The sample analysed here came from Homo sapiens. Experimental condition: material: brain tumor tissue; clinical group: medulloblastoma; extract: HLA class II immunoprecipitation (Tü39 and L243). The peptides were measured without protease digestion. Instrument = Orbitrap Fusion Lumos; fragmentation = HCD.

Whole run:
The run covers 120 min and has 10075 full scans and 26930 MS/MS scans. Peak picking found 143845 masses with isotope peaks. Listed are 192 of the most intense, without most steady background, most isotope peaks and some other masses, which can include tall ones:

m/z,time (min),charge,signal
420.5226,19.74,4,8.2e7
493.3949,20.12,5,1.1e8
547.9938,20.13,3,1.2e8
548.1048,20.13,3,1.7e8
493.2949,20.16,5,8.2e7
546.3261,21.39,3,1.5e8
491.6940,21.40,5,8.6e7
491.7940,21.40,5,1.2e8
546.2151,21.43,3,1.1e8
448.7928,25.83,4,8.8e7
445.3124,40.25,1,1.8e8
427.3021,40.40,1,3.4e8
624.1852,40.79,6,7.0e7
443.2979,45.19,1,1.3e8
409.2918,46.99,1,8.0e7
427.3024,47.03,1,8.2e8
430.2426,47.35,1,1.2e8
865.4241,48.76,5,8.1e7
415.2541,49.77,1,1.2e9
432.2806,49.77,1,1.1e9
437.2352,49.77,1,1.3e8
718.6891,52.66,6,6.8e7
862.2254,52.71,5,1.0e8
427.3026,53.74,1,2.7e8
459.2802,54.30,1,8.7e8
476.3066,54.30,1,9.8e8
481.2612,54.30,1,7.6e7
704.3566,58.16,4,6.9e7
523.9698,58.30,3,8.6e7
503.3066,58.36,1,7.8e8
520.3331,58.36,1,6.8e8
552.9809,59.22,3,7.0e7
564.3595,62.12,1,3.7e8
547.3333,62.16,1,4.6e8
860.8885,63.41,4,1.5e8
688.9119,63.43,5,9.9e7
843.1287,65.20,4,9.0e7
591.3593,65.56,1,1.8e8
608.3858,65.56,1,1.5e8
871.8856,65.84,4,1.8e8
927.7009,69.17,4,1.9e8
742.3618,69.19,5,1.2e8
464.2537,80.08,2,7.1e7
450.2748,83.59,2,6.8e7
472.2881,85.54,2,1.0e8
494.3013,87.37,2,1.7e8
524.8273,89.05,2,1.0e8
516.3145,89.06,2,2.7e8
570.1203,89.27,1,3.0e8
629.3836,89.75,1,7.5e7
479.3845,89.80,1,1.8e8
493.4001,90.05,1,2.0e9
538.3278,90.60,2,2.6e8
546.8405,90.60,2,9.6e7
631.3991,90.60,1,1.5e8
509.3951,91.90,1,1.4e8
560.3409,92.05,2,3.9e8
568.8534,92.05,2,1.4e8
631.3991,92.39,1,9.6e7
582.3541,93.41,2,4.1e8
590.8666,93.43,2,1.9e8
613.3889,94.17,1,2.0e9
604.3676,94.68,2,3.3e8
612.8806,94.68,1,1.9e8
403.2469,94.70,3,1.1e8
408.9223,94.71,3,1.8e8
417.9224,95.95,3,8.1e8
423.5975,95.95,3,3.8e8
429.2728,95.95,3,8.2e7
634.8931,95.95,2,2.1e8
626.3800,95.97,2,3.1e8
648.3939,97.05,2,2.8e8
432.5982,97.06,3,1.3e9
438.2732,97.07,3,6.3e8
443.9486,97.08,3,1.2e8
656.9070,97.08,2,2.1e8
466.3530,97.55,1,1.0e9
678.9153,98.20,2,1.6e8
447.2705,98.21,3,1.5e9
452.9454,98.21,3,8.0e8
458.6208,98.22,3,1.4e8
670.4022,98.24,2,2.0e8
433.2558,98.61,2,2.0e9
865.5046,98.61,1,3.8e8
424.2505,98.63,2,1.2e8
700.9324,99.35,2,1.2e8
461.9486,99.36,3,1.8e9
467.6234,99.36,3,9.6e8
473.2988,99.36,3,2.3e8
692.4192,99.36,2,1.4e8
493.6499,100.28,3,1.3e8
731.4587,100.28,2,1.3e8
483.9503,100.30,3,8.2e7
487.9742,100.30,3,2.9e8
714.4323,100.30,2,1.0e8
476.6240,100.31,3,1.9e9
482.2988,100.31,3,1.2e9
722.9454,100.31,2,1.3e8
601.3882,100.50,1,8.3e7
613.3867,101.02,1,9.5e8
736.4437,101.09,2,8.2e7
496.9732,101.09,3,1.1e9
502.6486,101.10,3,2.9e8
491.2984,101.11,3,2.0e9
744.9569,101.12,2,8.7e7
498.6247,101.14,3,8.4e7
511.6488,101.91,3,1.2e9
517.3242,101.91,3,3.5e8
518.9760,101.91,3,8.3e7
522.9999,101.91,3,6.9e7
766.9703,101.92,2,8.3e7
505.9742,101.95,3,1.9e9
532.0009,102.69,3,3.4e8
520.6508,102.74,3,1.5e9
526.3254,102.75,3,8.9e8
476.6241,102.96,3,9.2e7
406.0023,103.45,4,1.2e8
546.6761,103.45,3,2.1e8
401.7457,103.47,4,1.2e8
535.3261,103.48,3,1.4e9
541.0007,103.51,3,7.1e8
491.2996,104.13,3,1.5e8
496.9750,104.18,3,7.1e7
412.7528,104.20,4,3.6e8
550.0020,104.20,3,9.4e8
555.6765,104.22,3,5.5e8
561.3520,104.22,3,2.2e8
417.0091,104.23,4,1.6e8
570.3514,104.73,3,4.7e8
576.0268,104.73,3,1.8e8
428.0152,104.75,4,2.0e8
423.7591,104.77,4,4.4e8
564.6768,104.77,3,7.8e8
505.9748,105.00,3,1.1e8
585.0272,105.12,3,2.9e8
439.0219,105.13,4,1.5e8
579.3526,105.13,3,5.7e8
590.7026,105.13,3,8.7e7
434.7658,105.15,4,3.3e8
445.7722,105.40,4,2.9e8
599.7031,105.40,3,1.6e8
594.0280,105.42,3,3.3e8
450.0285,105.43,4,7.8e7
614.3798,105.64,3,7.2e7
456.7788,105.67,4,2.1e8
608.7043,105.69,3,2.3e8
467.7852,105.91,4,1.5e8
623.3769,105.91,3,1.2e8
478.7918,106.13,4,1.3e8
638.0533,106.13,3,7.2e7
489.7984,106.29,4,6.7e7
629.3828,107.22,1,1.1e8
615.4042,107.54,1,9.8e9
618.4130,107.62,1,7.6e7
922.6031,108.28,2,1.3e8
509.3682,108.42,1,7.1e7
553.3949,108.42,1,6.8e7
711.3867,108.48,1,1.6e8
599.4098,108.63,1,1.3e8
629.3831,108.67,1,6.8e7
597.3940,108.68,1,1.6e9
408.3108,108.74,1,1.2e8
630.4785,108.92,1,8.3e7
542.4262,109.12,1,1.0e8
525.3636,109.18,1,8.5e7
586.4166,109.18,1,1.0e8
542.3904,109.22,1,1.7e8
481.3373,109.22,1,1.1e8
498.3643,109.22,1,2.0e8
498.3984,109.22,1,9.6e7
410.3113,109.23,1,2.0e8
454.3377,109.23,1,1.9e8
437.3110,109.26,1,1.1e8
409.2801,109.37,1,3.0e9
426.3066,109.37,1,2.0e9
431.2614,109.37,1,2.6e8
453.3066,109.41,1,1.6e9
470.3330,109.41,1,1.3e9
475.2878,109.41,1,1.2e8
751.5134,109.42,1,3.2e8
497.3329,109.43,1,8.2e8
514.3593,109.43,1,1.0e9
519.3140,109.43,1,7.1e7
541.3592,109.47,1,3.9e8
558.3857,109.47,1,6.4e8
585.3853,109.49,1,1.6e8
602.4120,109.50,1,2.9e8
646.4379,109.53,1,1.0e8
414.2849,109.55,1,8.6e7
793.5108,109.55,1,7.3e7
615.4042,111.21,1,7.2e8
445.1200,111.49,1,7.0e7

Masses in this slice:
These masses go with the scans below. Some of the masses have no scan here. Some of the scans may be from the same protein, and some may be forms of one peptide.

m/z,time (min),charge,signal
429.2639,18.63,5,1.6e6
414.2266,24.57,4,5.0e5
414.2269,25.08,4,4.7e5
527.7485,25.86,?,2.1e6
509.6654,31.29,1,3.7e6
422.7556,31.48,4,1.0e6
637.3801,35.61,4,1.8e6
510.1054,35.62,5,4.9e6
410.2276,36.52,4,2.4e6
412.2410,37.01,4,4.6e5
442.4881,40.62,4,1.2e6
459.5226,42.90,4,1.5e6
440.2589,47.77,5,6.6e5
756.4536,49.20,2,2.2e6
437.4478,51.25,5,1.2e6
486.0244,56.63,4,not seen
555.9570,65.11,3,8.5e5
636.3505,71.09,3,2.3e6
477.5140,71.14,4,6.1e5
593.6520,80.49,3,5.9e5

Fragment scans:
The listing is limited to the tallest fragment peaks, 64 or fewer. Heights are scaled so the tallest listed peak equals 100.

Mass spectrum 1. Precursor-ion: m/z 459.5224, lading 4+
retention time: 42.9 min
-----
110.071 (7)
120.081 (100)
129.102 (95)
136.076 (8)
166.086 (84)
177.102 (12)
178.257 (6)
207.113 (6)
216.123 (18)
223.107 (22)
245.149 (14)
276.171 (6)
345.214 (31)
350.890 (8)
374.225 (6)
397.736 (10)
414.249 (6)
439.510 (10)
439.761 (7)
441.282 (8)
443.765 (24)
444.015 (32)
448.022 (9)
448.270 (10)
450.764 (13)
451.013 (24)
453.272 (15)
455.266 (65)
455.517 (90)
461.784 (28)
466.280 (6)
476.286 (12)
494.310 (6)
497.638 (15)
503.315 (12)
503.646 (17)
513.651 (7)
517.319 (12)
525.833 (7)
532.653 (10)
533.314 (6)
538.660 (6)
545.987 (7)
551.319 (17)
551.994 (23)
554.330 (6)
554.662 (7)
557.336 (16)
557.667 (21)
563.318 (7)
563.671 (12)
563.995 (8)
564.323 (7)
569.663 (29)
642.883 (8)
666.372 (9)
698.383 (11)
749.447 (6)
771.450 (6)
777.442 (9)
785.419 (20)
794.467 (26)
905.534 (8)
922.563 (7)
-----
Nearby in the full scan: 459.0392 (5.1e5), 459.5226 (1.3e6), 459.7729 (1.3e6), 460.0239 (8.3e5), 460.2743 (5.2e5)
Matches:
  KKRFSFKKSFKLSGF (confidence 0.99)
Source protein: Myristoylated alanine-rich C-kinase substrate (MARCKS, P29966)
Identified fragments: 120.081 (F immonium), 129.102 (b2++), 166.086 (y1), 223.107 (y2), 276.171 (int. FK), 350.890 (b8+++), 397.736 (b6++), 453.272 (b7-NH3++), 455.266 (p-NH3++++), 455.517 (p-NH3++++ isotope), 461.784 (b7++), 476.286 (int. SFKL), 517.319 (b8-NH3++), 525.833 (b8++), 551.319 (y5), 557.336 (b14+++), 557.667 (b14+++ isotope), 569.663 (y14+++), 642.883 (b10++), 698.383 (y6), 777.442 (b6-NH3), 785.419 (y7), 794.467 (b6), 905.534 (b7-NH3), 922.563 (b7)

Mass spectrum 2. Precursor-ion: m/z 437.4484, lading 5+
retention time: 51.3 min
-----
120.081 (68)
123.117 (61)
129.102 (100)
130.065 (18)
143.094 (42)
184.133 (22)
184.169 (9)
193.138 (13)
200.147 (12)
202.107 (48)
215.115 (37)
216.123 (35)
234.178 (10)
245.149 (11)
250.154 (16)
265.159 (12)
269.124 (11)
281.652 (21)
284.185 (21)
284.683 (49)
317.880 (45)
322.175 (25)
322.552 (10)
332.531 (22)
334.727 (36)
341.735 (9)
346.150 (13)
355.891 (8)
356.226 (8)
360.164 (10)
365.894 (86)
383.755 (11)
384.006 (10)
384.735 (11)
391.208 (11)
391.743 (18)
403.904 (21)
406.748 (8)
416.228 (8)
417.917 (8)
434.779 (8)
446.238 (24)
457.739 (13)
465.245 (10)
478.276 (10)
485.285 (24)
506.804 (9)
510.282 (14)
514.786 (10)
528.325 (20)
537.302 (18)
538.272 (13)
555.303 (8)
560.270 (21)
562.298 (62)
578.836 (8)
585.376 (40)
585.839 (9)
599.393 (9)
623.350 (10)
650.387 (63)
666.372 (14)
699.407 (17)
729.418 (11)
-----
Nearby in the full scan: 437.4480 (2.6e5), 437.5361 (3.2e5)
Matches:
  RFSFKKSFKLSGFSFKKN (confidence 0.90)
Source protein: Myristoylated alanine-rich C-kinase substrate (MARCKS, P29966)
Identified fragments: 120.081 (F immonium), 391.208 (b3), 457.739 (y8++), 510.282 (a4), 514.786 (b8++), 538.272 (b4), 578.836 (b9++), 623.350 (y5), 666.372 (b5)

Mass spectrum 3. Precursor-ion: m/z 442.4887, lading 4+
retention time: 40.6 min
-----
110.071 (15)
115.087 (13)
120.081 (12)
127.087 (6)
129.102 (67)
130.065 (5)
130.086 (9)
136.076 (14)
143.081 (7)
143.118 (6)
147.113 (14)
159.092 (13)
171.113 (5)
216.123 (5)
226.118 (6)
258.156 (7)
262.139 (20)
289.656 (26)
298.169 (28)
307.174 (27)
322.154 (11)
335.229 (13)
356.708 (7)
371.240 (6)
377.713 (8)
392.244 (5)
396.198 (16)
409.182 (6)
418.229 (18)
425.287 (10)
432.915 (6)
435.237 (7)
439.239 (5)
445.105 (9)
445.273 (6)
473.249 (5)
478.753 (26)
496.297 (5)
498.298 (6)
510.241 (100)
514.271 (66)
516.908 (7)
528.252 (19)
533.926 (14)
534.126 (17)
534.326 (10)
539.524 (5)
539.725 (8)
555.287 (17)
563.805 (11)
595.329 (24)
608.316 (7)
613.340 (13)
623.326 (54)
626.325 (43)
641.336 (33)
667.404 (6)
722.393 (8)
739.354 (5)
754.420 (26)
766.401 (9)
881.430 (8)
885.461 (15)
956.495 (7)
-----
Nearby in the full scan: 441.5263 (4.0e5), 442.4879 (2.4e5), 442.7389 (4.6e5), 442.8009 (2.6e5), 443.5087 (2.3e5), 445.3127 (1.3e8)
Matches:
  EGARNIVAAMKAHGVDK (confidence 0.99)
Source protein: Flavin reductase (NADPH) (BLVRB, P30043)
Identified fragments: 110.071 (H immonium), 115.087 (int. AA-CO), 129.102 (y1-H2O), 130.086 (y1-NH3), 143.081 (int. AA), 143.118 (int. VA-CO), 147.113 (y1), 171.113 (int. VA), 262.139 (y2), 377.713 (y7++), 396.198 (b4-H2O), 409.182 (int. HGVD), 418.229 (y4), 478.753 (y9++), 510.241 (b5-H2O), 514.271 (y10++), 528.252 (b5), 555.287 (y5), 563.805 (y11++), 608.316 (y6-H2O), 613.340 (a6), 623.326 (b6-H2O), 626.325 (y6), 641.336 (b6), 722.393 (b7-H2O), 754.420 (y7), 885.461 (y8), 956.495 (y9)

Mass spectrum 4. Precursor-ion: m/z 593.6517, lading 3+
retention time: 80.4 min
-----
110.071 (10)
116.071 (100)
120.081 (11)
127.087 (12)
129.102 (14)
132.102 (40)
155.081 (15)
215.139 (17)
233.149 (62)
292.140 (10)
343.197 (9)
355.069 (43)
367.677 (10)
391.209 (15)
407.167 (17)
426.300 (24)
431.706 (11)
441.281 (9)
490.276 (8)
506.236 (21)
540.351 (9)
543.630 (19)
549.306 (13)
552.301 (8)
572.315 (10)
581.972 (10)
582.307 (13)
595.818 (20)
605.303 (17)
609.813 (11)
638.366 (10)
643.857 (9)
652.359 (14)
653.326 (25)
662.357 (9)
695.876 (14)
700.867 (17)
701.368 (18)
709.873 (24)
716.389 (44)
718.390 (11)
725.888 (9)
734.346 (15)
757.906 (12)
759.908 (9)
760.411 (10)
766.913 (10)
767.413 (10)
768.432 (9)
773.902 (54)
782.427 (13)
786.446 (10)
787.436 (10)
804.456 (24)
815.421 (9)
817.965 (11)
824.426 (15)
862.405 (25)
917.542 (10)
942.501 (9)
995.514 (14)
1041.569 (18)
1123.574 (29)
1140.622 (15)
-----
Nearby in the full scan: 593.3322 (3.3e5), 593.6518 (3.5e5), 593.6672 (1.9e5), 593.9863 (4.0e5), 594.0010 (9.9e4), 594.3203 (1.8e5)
Matches:
  DPGHVVEQLSRSLQTL (confidence 0.99)
Source protein: Neuronal pentraxin-2 (NPTX2, P47972)
Identified fragments: 110.071 (H immonium), 127.087 (int. PG-CO), 132.102 (y1), 155.081 (int. PG), 215.139 (y2-H2O), 233.149 (y2), 292.140 (int. PGH), 343.197 (y3-H2O), 367.677 (b7++), 391.209 (int. PGHV), 407.167 (b4), 431.706 (b8++), 490.276 (int. PGHVV), 506.236 (b5), 605.303 (b6), 609.813 (b11++), 653.326 (b12++), 700.867 (b13-H2O++), 701.368 (b13-H2O++ isotope), 709.873 (b13++), 734.346 (b7), 773.902 (b14++), 786.446 (y7-H2O), 787.436 (y7-NH3), 804.456 (y7), 815.421 (b15-H2O++), 824.426 (b15++), 862.405 (b8), 917.542 (y8)

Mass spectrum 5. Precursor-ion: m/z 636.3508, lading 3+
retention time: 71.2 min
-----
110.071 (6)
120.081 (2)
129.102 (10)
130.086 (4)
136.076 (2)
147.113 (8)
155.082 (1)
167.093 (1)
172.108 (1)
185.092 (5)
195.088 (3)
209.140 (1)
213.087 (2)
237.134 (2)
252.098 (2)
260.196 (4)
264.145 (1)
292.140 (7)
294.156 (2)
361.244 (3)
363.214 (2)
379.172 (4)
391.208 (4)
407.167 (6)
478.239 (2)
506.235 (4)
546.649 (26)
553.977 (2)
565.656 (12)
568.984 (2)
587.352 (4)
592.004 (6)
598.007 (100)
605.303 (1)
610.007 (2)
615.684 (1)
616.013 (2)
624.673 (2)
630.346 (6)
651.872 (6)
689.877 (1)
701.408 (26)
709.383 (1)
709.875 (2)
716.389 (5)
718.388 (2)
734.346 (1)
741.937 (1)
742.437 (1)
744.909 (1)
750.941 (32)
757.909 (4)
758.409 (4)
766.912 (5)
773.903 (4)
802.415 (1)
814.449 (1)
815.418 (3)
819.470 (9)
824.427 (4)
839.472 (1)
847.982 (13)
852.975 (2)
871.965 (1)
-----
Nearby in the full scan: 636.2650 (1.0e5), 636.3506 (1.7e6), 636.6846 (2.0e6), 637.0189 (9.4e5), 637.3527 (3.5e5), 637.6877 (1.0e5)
Relative to scan 4, the neutral mass is about 128.10 Da heavier. The peaks in common include scan 4's b4, b5, b6, b7, b13++, b14++ and b15++. Shifted by that mass: that scan's y1 to 260.196 (y2 here), y2 to 361.244 (y3 here).
Matches:
  DPGHVVEQLSRSLQTLK (confidence 0.99)
Source protein: Neuronal pentraxin-2 (NPTX2, P47972)
Identified fragments: 110.071 (H immonium), 129.102 (y1-H2O), 130.086 (y1-NH3), 147.113 (y1), 155.082 (int. PG), 167.093 (int. GH-CO), 185.092 (a2), 195.088 (int. GH), 209.140 (int. HV-CO), 213.087 (b2), 237.134 (int. HV), 252.098 (b3-H2O), 260.196 (y2), 292.140 (int. PGH), 294.156 (int. GHV), 361.244 (y3), 379.172 (a4), 391.208 (int. PGHV), 407.167 (b4), 478.239 (a5), 506.235 (b5), 546.649 (y14+++), 565.656 (y15+++), 587.352 (y10++), 598.007 (y16+++), 605.303 (b6), 630.346 (p-H2O+++), 651.872 (y11++), 701.408 (y12++), 709.875 (b13++), 734.346 (b7), 741.937 (y13-H2O++), 742.437 (y13-H2O++ isotope), 750.941 (y13++), 773.903 (b14++), 815.418 (b15-H2O++), 819.470 (y14++), 824.427 (b15++), 839.472 (y15-NH3++), 847.982 (y15++), 871.965 (b16-H2O++)

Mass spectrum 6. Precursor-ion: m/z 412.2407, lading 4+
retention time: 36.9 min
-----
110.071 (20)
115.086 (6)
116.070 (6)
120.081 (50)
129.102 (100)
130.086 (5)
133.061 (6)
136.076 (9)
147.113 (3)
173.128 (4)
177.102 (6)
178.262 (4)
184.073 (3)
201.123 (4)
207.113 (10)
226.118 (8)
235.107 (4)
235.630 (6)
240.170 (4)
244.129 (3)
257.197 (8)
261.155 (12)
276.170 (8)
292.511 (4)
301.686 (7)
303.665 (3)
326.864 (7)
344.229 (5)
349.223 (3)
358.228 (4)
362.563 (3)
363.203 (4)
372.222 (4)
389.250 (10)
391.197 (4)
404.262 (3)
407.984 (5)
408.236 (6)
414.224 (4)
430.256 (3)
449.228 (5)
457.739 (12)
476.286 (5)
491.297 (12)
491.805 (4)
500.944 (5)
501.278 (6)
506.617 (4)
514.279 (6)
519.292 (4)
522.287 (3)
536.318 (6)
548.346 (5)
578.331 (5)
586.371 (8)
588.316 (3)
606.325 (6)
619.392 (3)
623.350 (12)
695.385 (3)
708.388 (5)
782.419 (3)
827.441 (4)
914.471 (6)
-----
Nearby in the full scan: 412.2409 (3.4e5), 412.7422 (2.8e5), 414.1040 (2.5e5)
Matches:
  KKSFKLSGFSFKKN (confidence 0.99)
Source protein: Myristoylated alanine-rich C-kinase substrate (MARCKS, P29966)
Identified fragments: 120.081 (F immonium), 129.102 (b2++), 133.061 (y1), 173.128 (int. LS-CO), 201.123 (int. LS), 207.113 (int. SF-CO), 235.107 (int. SF), 240.170 (b2-NH3), 244.129 (y2-NH3), 257.197 (b2), 261.155 (y2), 276.170 (int. FK), 301.686 (b5-NH3++), 303.665 (y5-NH3++), 344.229 (b3), 358.228 (b6-NH3++), 363.203 (int. KSF), 372.222 (y3-NH3), 389.250 (y3), 404.262 (int. FKK), 407.984 (p-NH3++++), 408.236 (p-NH3++++ isotope), 414.224 (y7++), 430.256 (b8-NH3++), 449.228 (y8-NH3++), 457.739 (y8++), 476.286 (int. SFKL), 491.297 (b4), 506.617 (y13+++), 514.279 (y9++), 519.292 (y4-NH3), 536.318 (y4), 578.331 (y10++), 606.325 (y5-NH3), 619.392 (b5), 623.350 (y5), 695.385 (y12++), 827.441 (y7), 914.471 (y8)

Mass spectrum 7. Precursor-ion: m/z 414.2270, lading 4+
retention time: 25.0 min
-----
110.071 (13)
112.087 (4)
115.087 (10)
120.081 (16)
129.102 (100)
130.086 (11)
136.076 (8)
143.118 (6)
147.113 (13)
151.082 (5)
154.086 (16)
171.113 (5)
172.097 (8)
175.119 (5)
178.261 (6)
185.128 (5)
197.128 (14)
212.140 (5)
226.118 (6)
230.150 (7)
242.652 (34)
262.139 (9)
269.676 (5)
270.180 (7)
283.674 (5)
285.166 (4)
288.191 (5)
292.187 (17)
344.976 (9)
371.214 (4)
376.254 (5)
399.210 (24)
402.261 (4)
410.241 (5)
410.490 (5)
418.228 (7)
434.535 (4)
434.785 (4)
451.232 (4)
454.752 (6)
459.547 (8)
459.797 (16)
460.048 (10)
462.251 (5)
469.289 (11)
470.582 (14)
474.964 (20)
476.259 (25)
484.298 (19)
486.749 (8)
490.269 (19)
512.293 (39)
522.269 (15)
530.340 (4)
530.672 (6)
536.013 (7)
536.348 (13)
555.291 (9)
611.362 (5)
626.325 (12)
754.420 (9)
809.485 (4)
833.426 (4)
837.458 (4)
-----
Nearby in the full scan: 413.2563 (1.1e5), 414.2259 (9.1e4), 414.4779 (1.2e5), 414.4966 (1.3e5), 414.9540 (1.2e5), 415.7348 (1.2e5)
Against scan 3, the neutral mass is about 113.05 Da lighter. Shared peaks include that scan's y1, y2, y4, y5, y6 and y7.
Matches:
  GARNIVAAM[+15.9949]KAHGVDK (confidence 0.99)
Source protein: Flavin reductase (NADPH) (BLVRB, P30043)
Identified fragments: 110.071 (H immonium), 112.087 (R-NH3 immonium), 129.102 (y1-H2O), 130.086 (y1-NH3), 147.113 (y1), 262.139 (y2), 285.166 (b3), 371.214 (a4), 399.210 (b4), 418.228 (y4), 451.232 (y8++), 454.752 (y9-CH4SO++), 484.298 (a5), 486.749 (y9++), 490.269 (y10-CH4SO++), 512.293 (b5), 522.269 (y10++), 555.291 (y5), 611.362 (b6), 626.325 (y6), 754.420 (y7), 837.458 (y8-CH4SO)

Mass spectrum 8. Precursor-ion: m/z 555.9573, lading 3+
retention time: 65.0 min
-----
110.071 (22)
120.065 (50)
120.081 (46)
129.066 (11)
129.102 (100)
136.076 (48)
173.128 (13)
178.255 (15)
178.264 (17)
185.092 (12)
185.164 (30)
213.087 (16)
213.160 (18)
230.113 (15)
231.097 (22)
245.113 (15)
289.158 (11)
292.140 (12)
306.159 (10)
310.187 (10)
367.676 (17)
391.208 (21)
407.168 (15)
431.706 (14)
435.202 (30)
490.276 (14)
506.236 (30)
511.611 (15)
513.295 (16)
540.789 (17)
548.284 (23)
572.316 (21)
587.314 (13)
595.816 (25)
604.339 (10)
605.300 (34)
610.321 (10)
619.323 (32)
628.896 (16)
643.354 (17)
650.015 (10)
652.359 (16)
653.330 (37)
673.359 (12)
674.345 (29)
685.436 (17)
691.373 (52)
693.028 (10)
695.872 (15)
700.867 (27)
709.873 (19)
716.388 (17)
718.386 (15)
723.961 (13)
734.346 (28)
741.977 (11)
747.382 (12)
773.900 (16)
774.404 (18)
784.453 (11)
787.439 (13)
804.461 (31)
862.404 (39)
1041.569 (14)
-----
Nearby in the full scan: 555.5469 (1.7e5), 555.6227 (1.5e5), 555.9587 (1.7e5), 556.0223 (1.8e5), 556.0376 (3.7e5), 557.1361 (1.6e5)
Against scan 4, the neutral mass is about 113.08 Da lighter. Recurring here: scan 4's b6, b7, b7++, b8, b8++, b12++, b13++ and b14++. Shifted by that mass: that scan's y2 to 120.065 (y1 here), y7 to 691.373 (y6 here), y8 to 804.461 (y7 here).
Matches:
  DPGHVVEQLSRSLQT (confidence 0.99)
Source protein: Neuronal pentraxin-2 (NPTX2, P47972)
Identified fragments: 110.071 (H immonium), 120.065 (y1), 185.092 (a2), 213.087 (b2), 230.113 (y2-H2O), 231.097 (y2-NH3), 292.140 (int. PGH), 367.676 (b7++), 391.208 (int. PGHV), 407.168 (b4), 431.706 (b8++), 490.276 (int. PGHVV), 506.236 (b5), 587.314 (y5-NH3), 604.339 (y5), 605.300 (b6), 619.323 (int. PGHVVE), 653.330 (b12++), 673.359 (y6-H2O), 674.345 (y6-NH3), 691.373 (y6), 700.867 (b13-H2O++), 709.873 (b13++), 718.386 (y13-H2O++), 734.346 (b7), 773.900 (b14++), 774.404 (b14++ isotope), 804.461 (y7), 862.404 (b8)

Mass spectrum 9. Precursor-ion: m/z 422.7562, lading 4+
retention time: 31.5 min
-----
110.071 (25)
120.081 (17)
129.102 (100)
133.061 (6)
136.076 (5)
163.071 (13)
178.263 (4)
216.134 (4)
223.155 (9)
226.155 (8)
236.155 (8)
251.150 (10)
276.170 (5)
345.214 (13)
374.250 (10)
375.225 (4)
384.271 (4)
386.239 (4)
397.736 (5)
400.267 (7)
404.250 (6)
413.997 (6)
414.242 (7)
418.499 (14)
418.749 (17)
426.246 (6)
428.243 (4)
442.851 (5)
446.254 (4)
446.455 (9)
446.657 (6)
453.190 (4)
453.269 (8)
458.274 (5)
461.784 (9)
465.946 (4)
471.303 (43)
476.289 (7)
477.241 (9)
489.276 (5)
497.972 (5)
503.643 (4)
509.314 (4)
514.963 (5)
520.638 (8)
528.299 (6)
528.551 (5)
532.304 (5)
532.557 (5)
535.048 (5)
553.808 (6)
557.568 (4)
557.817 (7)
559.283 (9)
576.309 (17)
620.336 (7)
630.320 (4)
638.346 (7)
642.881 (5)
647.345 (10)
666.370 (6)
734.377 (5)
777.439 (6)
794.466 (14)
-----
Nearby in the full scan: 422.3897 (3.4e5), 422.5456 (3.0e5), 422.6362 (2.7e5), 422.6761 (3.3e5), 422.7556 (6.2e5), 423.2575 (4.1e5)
Against scan 1, this peptide measures about 147.06 Da lighter. Recurring here: that scan's b2++, b6, b6++, b7++ and b10++. Shifted by that mass, divided by the ion's charge: that scan's y5 to 404.250 (y4 here), y7 to 638.346 (y6 here), y14+++ to 520.638 (y13+++ here).
Matches:
  KKRFSFKKSFKLSG (confidence 0.99)
Source protein: Myristoylated alanine-rich C-kinase substrate (MARCKS, P29966)
Identified fragments: 120.081 (F immonium), 129.102 (b2++), 163.071 (y2), 386.239 (y4-H2O), 397.736 (b6++), 404.250 (y4), 418.499 (p-NH3++++), 418.749 (p-NH3++++ isotope), 453.269 (b7-NH3++), 461.784 (b7++), 476.289 (int. SFKL), 509.314 (b12+++), 520.638 (y13+++), 620.336 (y6-H2O), 638.346 (y6), 642.881 (b10++), 777.439 (b6-NH3), 794.466 (b6)

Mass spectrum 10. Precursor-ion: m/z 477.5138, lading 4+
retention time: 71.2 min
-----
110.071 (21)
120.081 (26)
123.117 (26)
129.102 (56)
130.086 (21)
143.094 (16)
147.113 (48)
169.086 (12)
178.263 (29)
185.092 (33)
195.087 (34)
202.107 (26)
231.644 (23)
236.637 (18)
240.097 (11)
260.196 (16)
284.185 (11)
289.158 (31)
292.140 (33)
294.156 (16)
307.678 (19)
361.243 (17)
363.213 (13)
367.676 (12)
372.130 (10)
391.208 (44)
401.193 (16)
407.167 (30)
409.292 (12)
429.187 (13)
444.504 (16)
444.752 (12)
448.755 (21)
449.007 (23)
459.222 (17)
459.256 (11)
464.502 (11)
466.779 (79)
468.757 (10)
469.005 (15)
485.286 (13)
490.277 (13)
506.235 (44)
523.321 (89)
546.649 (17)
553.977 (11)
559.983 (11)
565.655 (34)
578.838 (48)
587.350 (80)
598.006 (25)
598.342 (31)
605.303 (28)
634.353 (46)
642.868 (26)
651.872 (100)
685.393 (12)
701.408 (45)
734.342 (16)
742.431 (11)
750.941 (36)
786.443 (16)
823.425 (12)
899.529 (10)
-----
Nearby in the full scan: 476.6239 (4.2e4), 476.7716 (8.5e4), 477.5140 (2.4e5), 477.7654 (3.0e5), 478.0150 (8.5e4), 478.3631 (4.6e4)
Same neutral mass as scan 5, in a different charge state and at about the same time. The peaks in common include that scan's y3, y10++, y11++, y12++, y13++, y14+++, y15+++ and y16+++.
Matches:
  DPGHVVEQLSRSLQTLK (confidence 0.99)
Source protein: Neuronal pentraxin-2 (NPTX2, P47972)
Identified fragments: 110.071 (H immonium), 129.102 (y1-H2O), 130.086 (y1-NH3), 147.113 (y1), 185.092 (a2), 195.087 (int. GH), 260.196 (y2), 292.140 (int. PGH), 294.156 (int. GHV), 361.243 (y3), 367.676 (b7++), 391.208 (int. PGHV), 407.167 (b4), 448.755 (y16++++), 449.007 (y16++++ isotope), 466.779 (y8++), 485.286 (int. QLSR), 490.277 (int. PGHVV), 506.235 (b5), 523.321 (y9++), 546.649 (y14+++), 565.655 (y15+++), 578.838 (y10-NH3++), 587.350 (y10++), 598.006 (y16+++), 598.342 (y16+++ isotope), 605.303 (b6), 642.868 (y11-H2O++), 651.872 (y11++), 701.408 (y12++), 734.342 (b7), 742.431 (y13-NH3++), 750.941 (y13++)

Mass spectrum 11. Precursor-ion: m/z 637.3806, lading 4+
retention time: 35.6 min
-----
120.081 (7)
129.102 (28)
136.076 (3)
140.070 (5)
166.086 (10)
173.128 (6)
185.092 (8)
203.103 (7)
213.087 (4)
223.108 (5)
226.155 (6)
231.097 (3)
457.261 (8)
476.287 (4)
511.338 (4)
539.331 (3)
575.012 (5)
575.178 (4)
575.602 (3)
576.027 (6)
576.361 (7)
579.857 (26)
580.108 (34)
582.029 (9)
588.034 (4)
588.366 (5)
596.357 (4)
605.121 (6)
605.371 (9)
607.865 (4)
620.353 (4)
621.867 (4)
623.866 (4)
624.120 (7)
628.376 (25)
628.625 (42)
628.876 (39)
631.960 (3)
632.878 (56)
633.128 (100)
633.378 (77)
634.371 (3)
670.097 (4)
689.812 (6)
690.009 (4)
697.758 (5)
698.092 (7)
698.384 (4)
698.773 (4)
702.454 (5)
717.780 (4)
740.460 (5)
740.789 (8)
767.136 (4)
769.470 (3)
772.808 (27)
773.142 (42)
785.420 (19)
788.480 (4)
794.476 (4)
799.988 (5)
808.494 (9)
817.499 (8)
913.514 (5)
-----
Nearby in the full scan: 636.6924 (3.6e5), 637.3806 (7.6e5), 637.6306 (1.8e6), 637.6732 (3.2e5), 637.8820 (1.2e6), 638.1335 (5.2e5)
Against scan 1, the neutral mass is about 711.43 Da heavier. Recurring here: that scan's y1, y2, y6 and y7. Moved by the same mass, divided by the ion's charge: scan 1's b7++ to 817.499 (b13++ here), b8+++ to 588.034 (b14+++ here), b14+++ to 794.476 (b20+++ here).
Matches:
  ETPKKKKKRFSFKKSFKLSGF (confidence 0.90)
Source protein: Myristoylated alanine-rich C-kinase substrate (MARCKS, P29966)
Identified fragments: 120.081 (F immonium), 166.086 (y1), 203.103 (a2), 213.087 (b2-H2O), 223.108 (y2), 231.097 (b2), 457.261 (y8++), 476.287 (int. SFKL), 579.857 (y19++++), 580.108 (y19++++ isotope), 588.034 (b14+++), 588.366 (b14+++ isotope), 605.121 (y20++++), 605.371 (y20++++ isotope), 632.878 (p-H2O++++), 633.128 (p-NH3++++), 633.378 (p-NH3++++ isotope), 697.758 (y17+++), 698.092 (y17+++ isotope), 698.384 (y6), 740.460 (y18+++), 740.789 (y18+++ isotope), 772.808 (y19+++), 773.142 (y19+++ isotope), 785.420 (y7), 794.476 (b20+++), 808.494 (b13-H2O++), 817.499 (b13++), 913.514 (y8)

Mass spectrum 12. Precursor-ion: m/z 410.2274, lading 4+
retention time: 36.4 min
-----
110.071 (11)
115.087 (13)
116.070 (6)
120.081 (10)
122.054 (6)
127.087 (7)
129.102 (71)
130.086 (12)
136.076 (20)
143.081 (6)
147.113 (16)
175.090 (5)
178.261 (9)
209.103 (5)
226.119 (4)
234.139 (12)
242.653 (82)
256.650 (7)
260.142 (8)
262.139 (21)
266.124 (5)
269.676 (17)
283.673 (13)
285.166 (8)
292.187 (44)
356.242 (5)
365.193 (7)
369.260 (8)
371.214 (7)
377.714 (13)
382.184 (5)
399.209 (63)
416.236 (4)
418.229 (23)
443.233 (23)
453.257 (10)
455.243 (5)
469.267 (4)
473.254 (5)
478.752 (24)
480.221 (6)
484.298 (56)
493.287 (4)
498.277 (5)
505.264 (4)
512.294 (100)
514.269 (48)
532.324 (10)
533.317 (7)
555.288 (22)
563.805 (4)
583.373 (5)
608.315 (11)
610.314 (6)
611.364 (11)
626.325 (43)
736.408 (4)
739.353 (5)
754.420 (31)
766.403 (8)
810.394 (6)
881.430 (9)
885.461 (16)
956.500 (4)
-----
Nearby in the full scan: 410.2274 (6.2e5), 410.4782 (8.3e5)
Compared with scan 7, the neutral mass is about 16.00 Da lighter. The peaks in common include scan 7's b5, b6, y1, y2, y4, y5, y6 and y7. Moved by the same mass, divided by the ion's charge: that scan's y8++ to 443.233, y9++ to 478.752, y10++ to 514.269.
Matches:
  GARNIVAAMKAHGVDK (confidence 0.99)
Source protein: Flavin reductase (NADPH) (BLVRB, P30043)
Identified fragments: 110.071 (H immonium), 115.087 (int. AA-CO), 129.102 (y1-H2O), 130.086 (y1-NH3), 143.081 (int. AA), 147.113 (y1), 209.103 (int. AH), 256.650 (b5++), 260.142 (int. MK), 262.139 (y2), 266.124 (int. AHG), 285.166 (b3), 365.193 (int. AHGV), 371.214 (a4), 377.714 (y7++), 382.184 (b4-NH3), 399.209 (b4), 418.229 (y4), 443.233 (y8++), 478.752 (y9++), 484.298 (a5), 498.277 (b10-NH3++), 505.264 (y10-H2O++), 512.294 (b5), 514.269 (y10++), 555.288 (y5), 563.805 (y11++), 608.315 (y6-H2O), 611.364 (b6), 626.325 (y6), 736.408 (b8-NH3), 754.420 (y7), 885.461 (y8), 956.500 (y9)

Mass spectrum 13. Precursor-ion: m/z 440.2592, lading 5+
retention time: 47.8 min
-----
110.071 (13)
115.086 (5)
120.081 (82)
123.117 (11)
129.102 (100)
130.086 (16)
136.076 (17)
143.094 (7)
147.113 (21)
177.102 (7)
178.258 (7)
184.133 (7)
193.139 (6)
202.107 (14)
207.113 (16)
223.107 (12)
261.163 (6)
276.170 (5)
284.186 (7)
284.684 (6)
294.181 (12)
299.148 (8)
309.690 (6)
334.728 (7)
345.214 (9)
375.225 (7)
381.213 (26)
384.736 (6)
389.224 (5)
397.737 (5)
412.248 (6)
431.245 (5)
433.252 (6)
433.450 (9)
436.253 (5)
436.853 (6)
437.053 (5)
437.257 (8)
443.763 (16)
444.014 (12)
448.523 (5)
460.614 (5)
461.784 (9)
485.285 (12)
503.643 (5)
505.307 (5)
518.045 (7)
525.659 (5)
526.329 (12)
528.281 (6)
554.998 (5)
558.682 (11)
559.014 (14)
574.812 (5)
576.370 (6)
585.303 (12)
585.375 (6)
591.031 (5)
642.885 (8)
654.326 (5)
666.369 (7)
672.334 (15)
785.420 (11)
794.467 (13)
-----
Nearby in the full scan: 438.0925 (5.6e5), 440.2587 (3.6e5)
Against scan 1, the neutral mass is about 362.20 Da heavier. The peaks in common include scan 1's b2++, b6, b6++, b7++ and b10++. Moved by the same mass: scan 1's y1 to 528.281 (y4 here), y2 to 585.303 (y5 here).
Matches:
  KKRFSFKKSFKLSGFSFK (confidence 0.99)
Source protein: Myristoylated alanine-rich C-kinase substrate (MARCKS, P29966)
Identified fragments: 120.081 (F immonium), 129.102 (b2++), 130.086 (y1-NH3), 147.113 (y1), 276.170 (y2-H2O), 294.181 (y2), 381.213 (y3), 389.224 (b6-NH3++), 397.737 (b6++), 436.853 (p-NH3^5), 437.053 (p-NH3^5 isotope), 437.257 (p-NH3^5 2nd isotope), 461.784 (b7++), 528.281 (y4), 585.303 (y5), 642.885 (b10++), 654.326 (y6-H2O), 672.334 (y6), 785.420 (y7), 794.467 (b6)

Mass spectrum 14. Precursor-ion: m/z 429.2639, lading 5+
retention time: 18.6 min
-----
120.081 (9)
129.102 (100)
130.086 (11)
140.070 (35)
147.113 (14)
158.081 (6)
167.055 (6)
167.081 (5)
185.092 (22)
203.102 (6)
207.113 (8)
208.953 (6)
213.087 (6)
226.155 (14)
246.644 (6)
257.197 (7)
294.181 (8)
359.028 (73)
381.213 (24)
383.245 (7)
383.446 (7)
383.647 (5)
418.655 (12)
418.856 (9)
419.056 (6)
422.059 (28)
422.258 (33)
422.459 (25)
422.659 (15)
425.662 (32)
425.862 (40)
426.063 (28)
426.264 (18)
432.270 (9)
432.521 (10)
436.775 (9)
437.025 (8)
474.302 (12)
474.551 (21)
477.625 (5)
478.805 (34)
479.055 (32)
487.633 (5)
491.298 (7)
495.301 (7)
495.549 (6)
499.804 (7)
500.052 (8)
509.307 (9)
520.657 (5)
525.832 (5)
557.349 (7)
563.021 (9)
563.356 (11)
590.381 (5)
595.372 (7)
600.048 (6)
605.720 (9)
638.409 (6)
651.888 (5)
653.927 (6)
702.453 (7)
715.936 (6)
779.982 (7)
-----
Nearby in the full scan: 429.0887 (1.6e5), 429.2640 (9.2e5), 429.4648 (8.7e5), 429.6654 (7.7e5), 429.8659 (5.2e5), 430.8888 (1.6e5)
Against scan 11, this peptide measures about 404.21 Da lighter. Shifted by that mass, divided by the ion's charge: scan 11's y6 to 294.181 (y2 here), y7 to 381.213 (y3 here), y8 to 509.307 (y4 here), y17+++ to 563.021 (y13+++ here), y18+++ to 605.720 (y14+++ here).
Matches:
  ETPKKKKKRFSFKKSFK (confidence 0.99)
Source protein: Myristoylated alanine-rich C-kinase substrate (MARCKS, P29966)
Identified fragments: 120.081 (F immonium), 129.102 (y1-H2O), 130.086 (y1-NH3), 147.113 (y1), 203.102 (a2), 213.087 (b2-H2O), 246.644 (y4-NH3++), 294.181 (y2), 381.213 (y3), 383.245 (y15^5), 383.446 (y15^5 isotope), 383.647 (y15^5 2nd isotope), 425.662 (p-H2O^5), 425.862 (p-NH3^5), 426.063 (p-NH3^5 isotope), 426.264 (p-NH3^5 2nd isotope), 432.270 (int. KRF), 477.625 (y11+++), 491.298 (y4-H2O), 509.307 (y4), 563.021 (y13+++), 563.356 (y13+++ isotope), 605.720 (y14+++), 651.888 (y10++), 715.936 (y11++), 779.982 (y12++)

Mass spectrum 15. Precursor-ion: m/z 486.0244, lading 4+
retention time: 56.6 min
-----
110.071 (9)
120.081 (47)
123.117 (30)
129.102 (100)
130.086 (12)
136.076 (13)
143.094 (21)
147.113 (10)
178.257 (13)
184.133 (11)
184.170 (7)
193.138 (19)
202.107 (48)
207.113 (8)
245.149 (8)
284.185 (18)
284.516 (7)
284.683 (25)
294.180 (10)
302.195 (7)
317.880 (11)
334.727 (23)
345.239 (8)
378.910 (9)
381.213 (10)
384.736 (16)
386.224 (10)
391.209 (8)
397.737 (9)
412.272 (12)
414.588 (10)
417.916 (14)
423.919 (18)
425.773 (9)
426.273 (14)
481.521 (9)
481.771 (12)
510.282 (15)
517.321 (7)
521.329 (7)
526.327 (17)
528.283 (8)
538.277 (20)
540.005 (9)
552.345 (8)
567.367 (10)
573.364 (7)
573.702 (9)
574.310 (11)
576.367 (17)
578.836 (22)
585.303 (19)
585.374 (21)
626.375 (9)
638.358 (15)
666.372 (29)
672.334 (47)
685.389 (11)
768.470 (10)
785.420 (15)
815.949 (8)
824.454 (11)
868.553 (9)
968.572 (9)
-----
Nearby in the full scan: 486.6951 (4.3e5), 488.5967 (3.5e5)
Against scan 2, this peptide measures about 242.14 Da lighter. The peaks in common include that scan's b3, b4, b5 and b9++. Moved by the same mass: that scan's y5 to 381.213 (y3 here).
Matches:
  RFSFKKSFKLSGFSFK (confidence 0.99)
Source protein: Myristoylated alanine-rich C-kinase substrate (MARCKS, P29966)
Identified fragments: 120.081 (F immonium), 129.102 (y1-H2O), 130.086 (y1-NH3), 147.113 (y1), 294.180 (y2), 381.213 (y3), 386.224 (b9+++), 391.209 (b3), 397.737 (b6++), 423.919 (b10+++), 481.521 (p-H2O++++), 481.771 (p-NH3++++), 510.282 (a4), 528.283 (y4), 538.277 (b4), 574.310 (y10++), 578.836 (b9++), 585.303 (y5), 626.375 (b10-H2O++), 638.358 (y11++), 666.372 (b5), 672.334 (y6), 785.420 (y7), 824.454 (b14++)

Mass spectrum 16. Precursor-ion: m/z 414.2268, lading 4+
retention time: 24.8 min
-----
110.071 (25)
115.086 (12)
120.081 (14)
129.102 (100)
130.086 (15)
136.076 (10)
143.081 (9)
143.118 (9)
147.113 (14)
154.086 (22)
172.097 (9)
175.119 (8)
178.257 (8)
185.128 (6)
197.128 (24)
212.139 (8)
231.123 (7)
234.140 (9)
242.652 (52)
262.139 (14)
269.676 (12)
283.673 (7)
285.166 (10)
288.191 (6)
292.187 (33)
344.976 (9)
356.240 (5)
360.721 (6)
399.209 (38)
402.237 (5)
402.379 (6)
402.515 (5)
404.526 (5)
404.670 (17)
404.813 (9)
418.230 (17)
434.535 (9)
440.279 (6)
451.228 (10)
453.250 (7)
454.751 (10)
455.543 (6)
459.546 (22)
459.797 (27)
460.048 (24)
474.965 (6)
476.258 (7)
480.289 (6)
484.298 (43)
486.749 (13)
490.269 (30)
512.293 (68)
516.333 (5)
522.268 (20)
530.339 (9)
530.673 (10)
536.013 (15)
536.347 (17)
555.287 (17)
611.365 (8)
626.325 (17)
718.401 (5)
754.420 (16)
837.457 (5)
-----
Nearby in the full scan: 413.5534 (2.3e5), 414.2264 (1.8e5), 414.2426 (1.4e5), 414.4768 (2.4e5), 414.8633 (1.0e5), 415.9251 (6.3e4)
The same precursor as scan 7 and at about the same time. Recurring here: that scan's y2, y4, y5, y6, y7, y8++, y9++ and y10++.
Matches:
  GARNIVAAM[+15.9949]KAHGVDK (confidence 0.99)
Source protein: Flavin reductase (NADPH) (BLVRB, P30043)
Identified fragments: 110.071 (H immonium), 129.102 (y1-H2O), 130.086 (y1-NH3), 147.113 (y1), 262.139 (y2), 285.166 (b3), 399.209 (b4), 418.230 (y4), 451.228 (y8++), 454.751 (y9-CH4SO++), 484.298 (a5), 486.749 (y9++), 490.269 (y10-CH4SO++), 512.293 (b5), 522.268 (y10++), 555.287 (y5), 611.365 (b6), 626.325 (y6), 754.420 (y7), 837.457 (y8-CH4SO)

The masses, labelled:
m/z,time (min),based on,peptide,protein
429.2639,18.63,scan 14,ETPKKKKKRFSFKKSFK,MARCKS
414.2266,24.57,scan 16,GARNIVAAM[+15.9949]KAHGVDK,BLVRB
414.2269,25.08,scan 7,GARNIVAAM[+15.9949]KAHGVDK,BLVRB
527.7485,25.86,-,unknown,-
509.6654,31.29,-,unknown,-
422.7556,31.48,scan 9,KKRFSFKKSFKLSG,MARCKS
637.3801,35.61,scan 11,ETPKKKKKRFSFKKSFKLSGF,MARCKS
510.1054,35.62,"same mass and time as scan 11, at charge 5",ETPKKKKKRFSFKKSFKLSGF,MARCKS
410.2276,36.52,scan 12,GARNIVAAMKAHGVDK,BLVRB
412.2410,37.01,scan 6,KKSFKLSGFSFKKN,MARCKS
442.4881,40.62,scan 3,EGARNIVAAMKAHGVDK,BLVRB
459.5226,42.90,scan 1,KKRFSFKKSFKLSGF,MARCKS
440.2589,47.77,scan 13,KKRFSFKKSFKLSGFSFK,MARCKS
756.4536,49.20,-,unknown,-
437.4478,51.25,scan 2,RFSFKKSFKLSGFSFKKN,MARCKS
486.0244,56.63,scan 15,RFSFKKSFKLSGFSFK,MARCKS
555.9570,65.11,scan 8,DPGHVVEQLSRSLQT,NPTX2
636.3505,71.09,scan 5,DPGHVVEQLSRSLQTLK,NPTX2
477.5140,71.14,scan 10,DPGHVVEQLSRSLQTLK,NPTX2
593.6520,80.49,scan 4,DPGHVVEQLSRSLQTL,NPTX2

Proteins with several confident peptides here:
- Scans 1, 2, 6, 9, 11, 13, 14 and 15: 8 peptides of Myristoylated alanine-rich C-kinase substrate (MARCKS, P29966). These scans cover residues 149-174 of its 332 residues.
- Scans 3, 7, 12 and 16: 2 peptides of Flavin reductase (NADPH) (BLVRB, P30043). These scans cover residues 89-105 of its 206 residues.
- Scans 4, 5, 8 and 10: 3 peptides of Neuronal pentraxin-2 (NPTX2, P47972). These scans cover residues 119-135 of its 431 residues.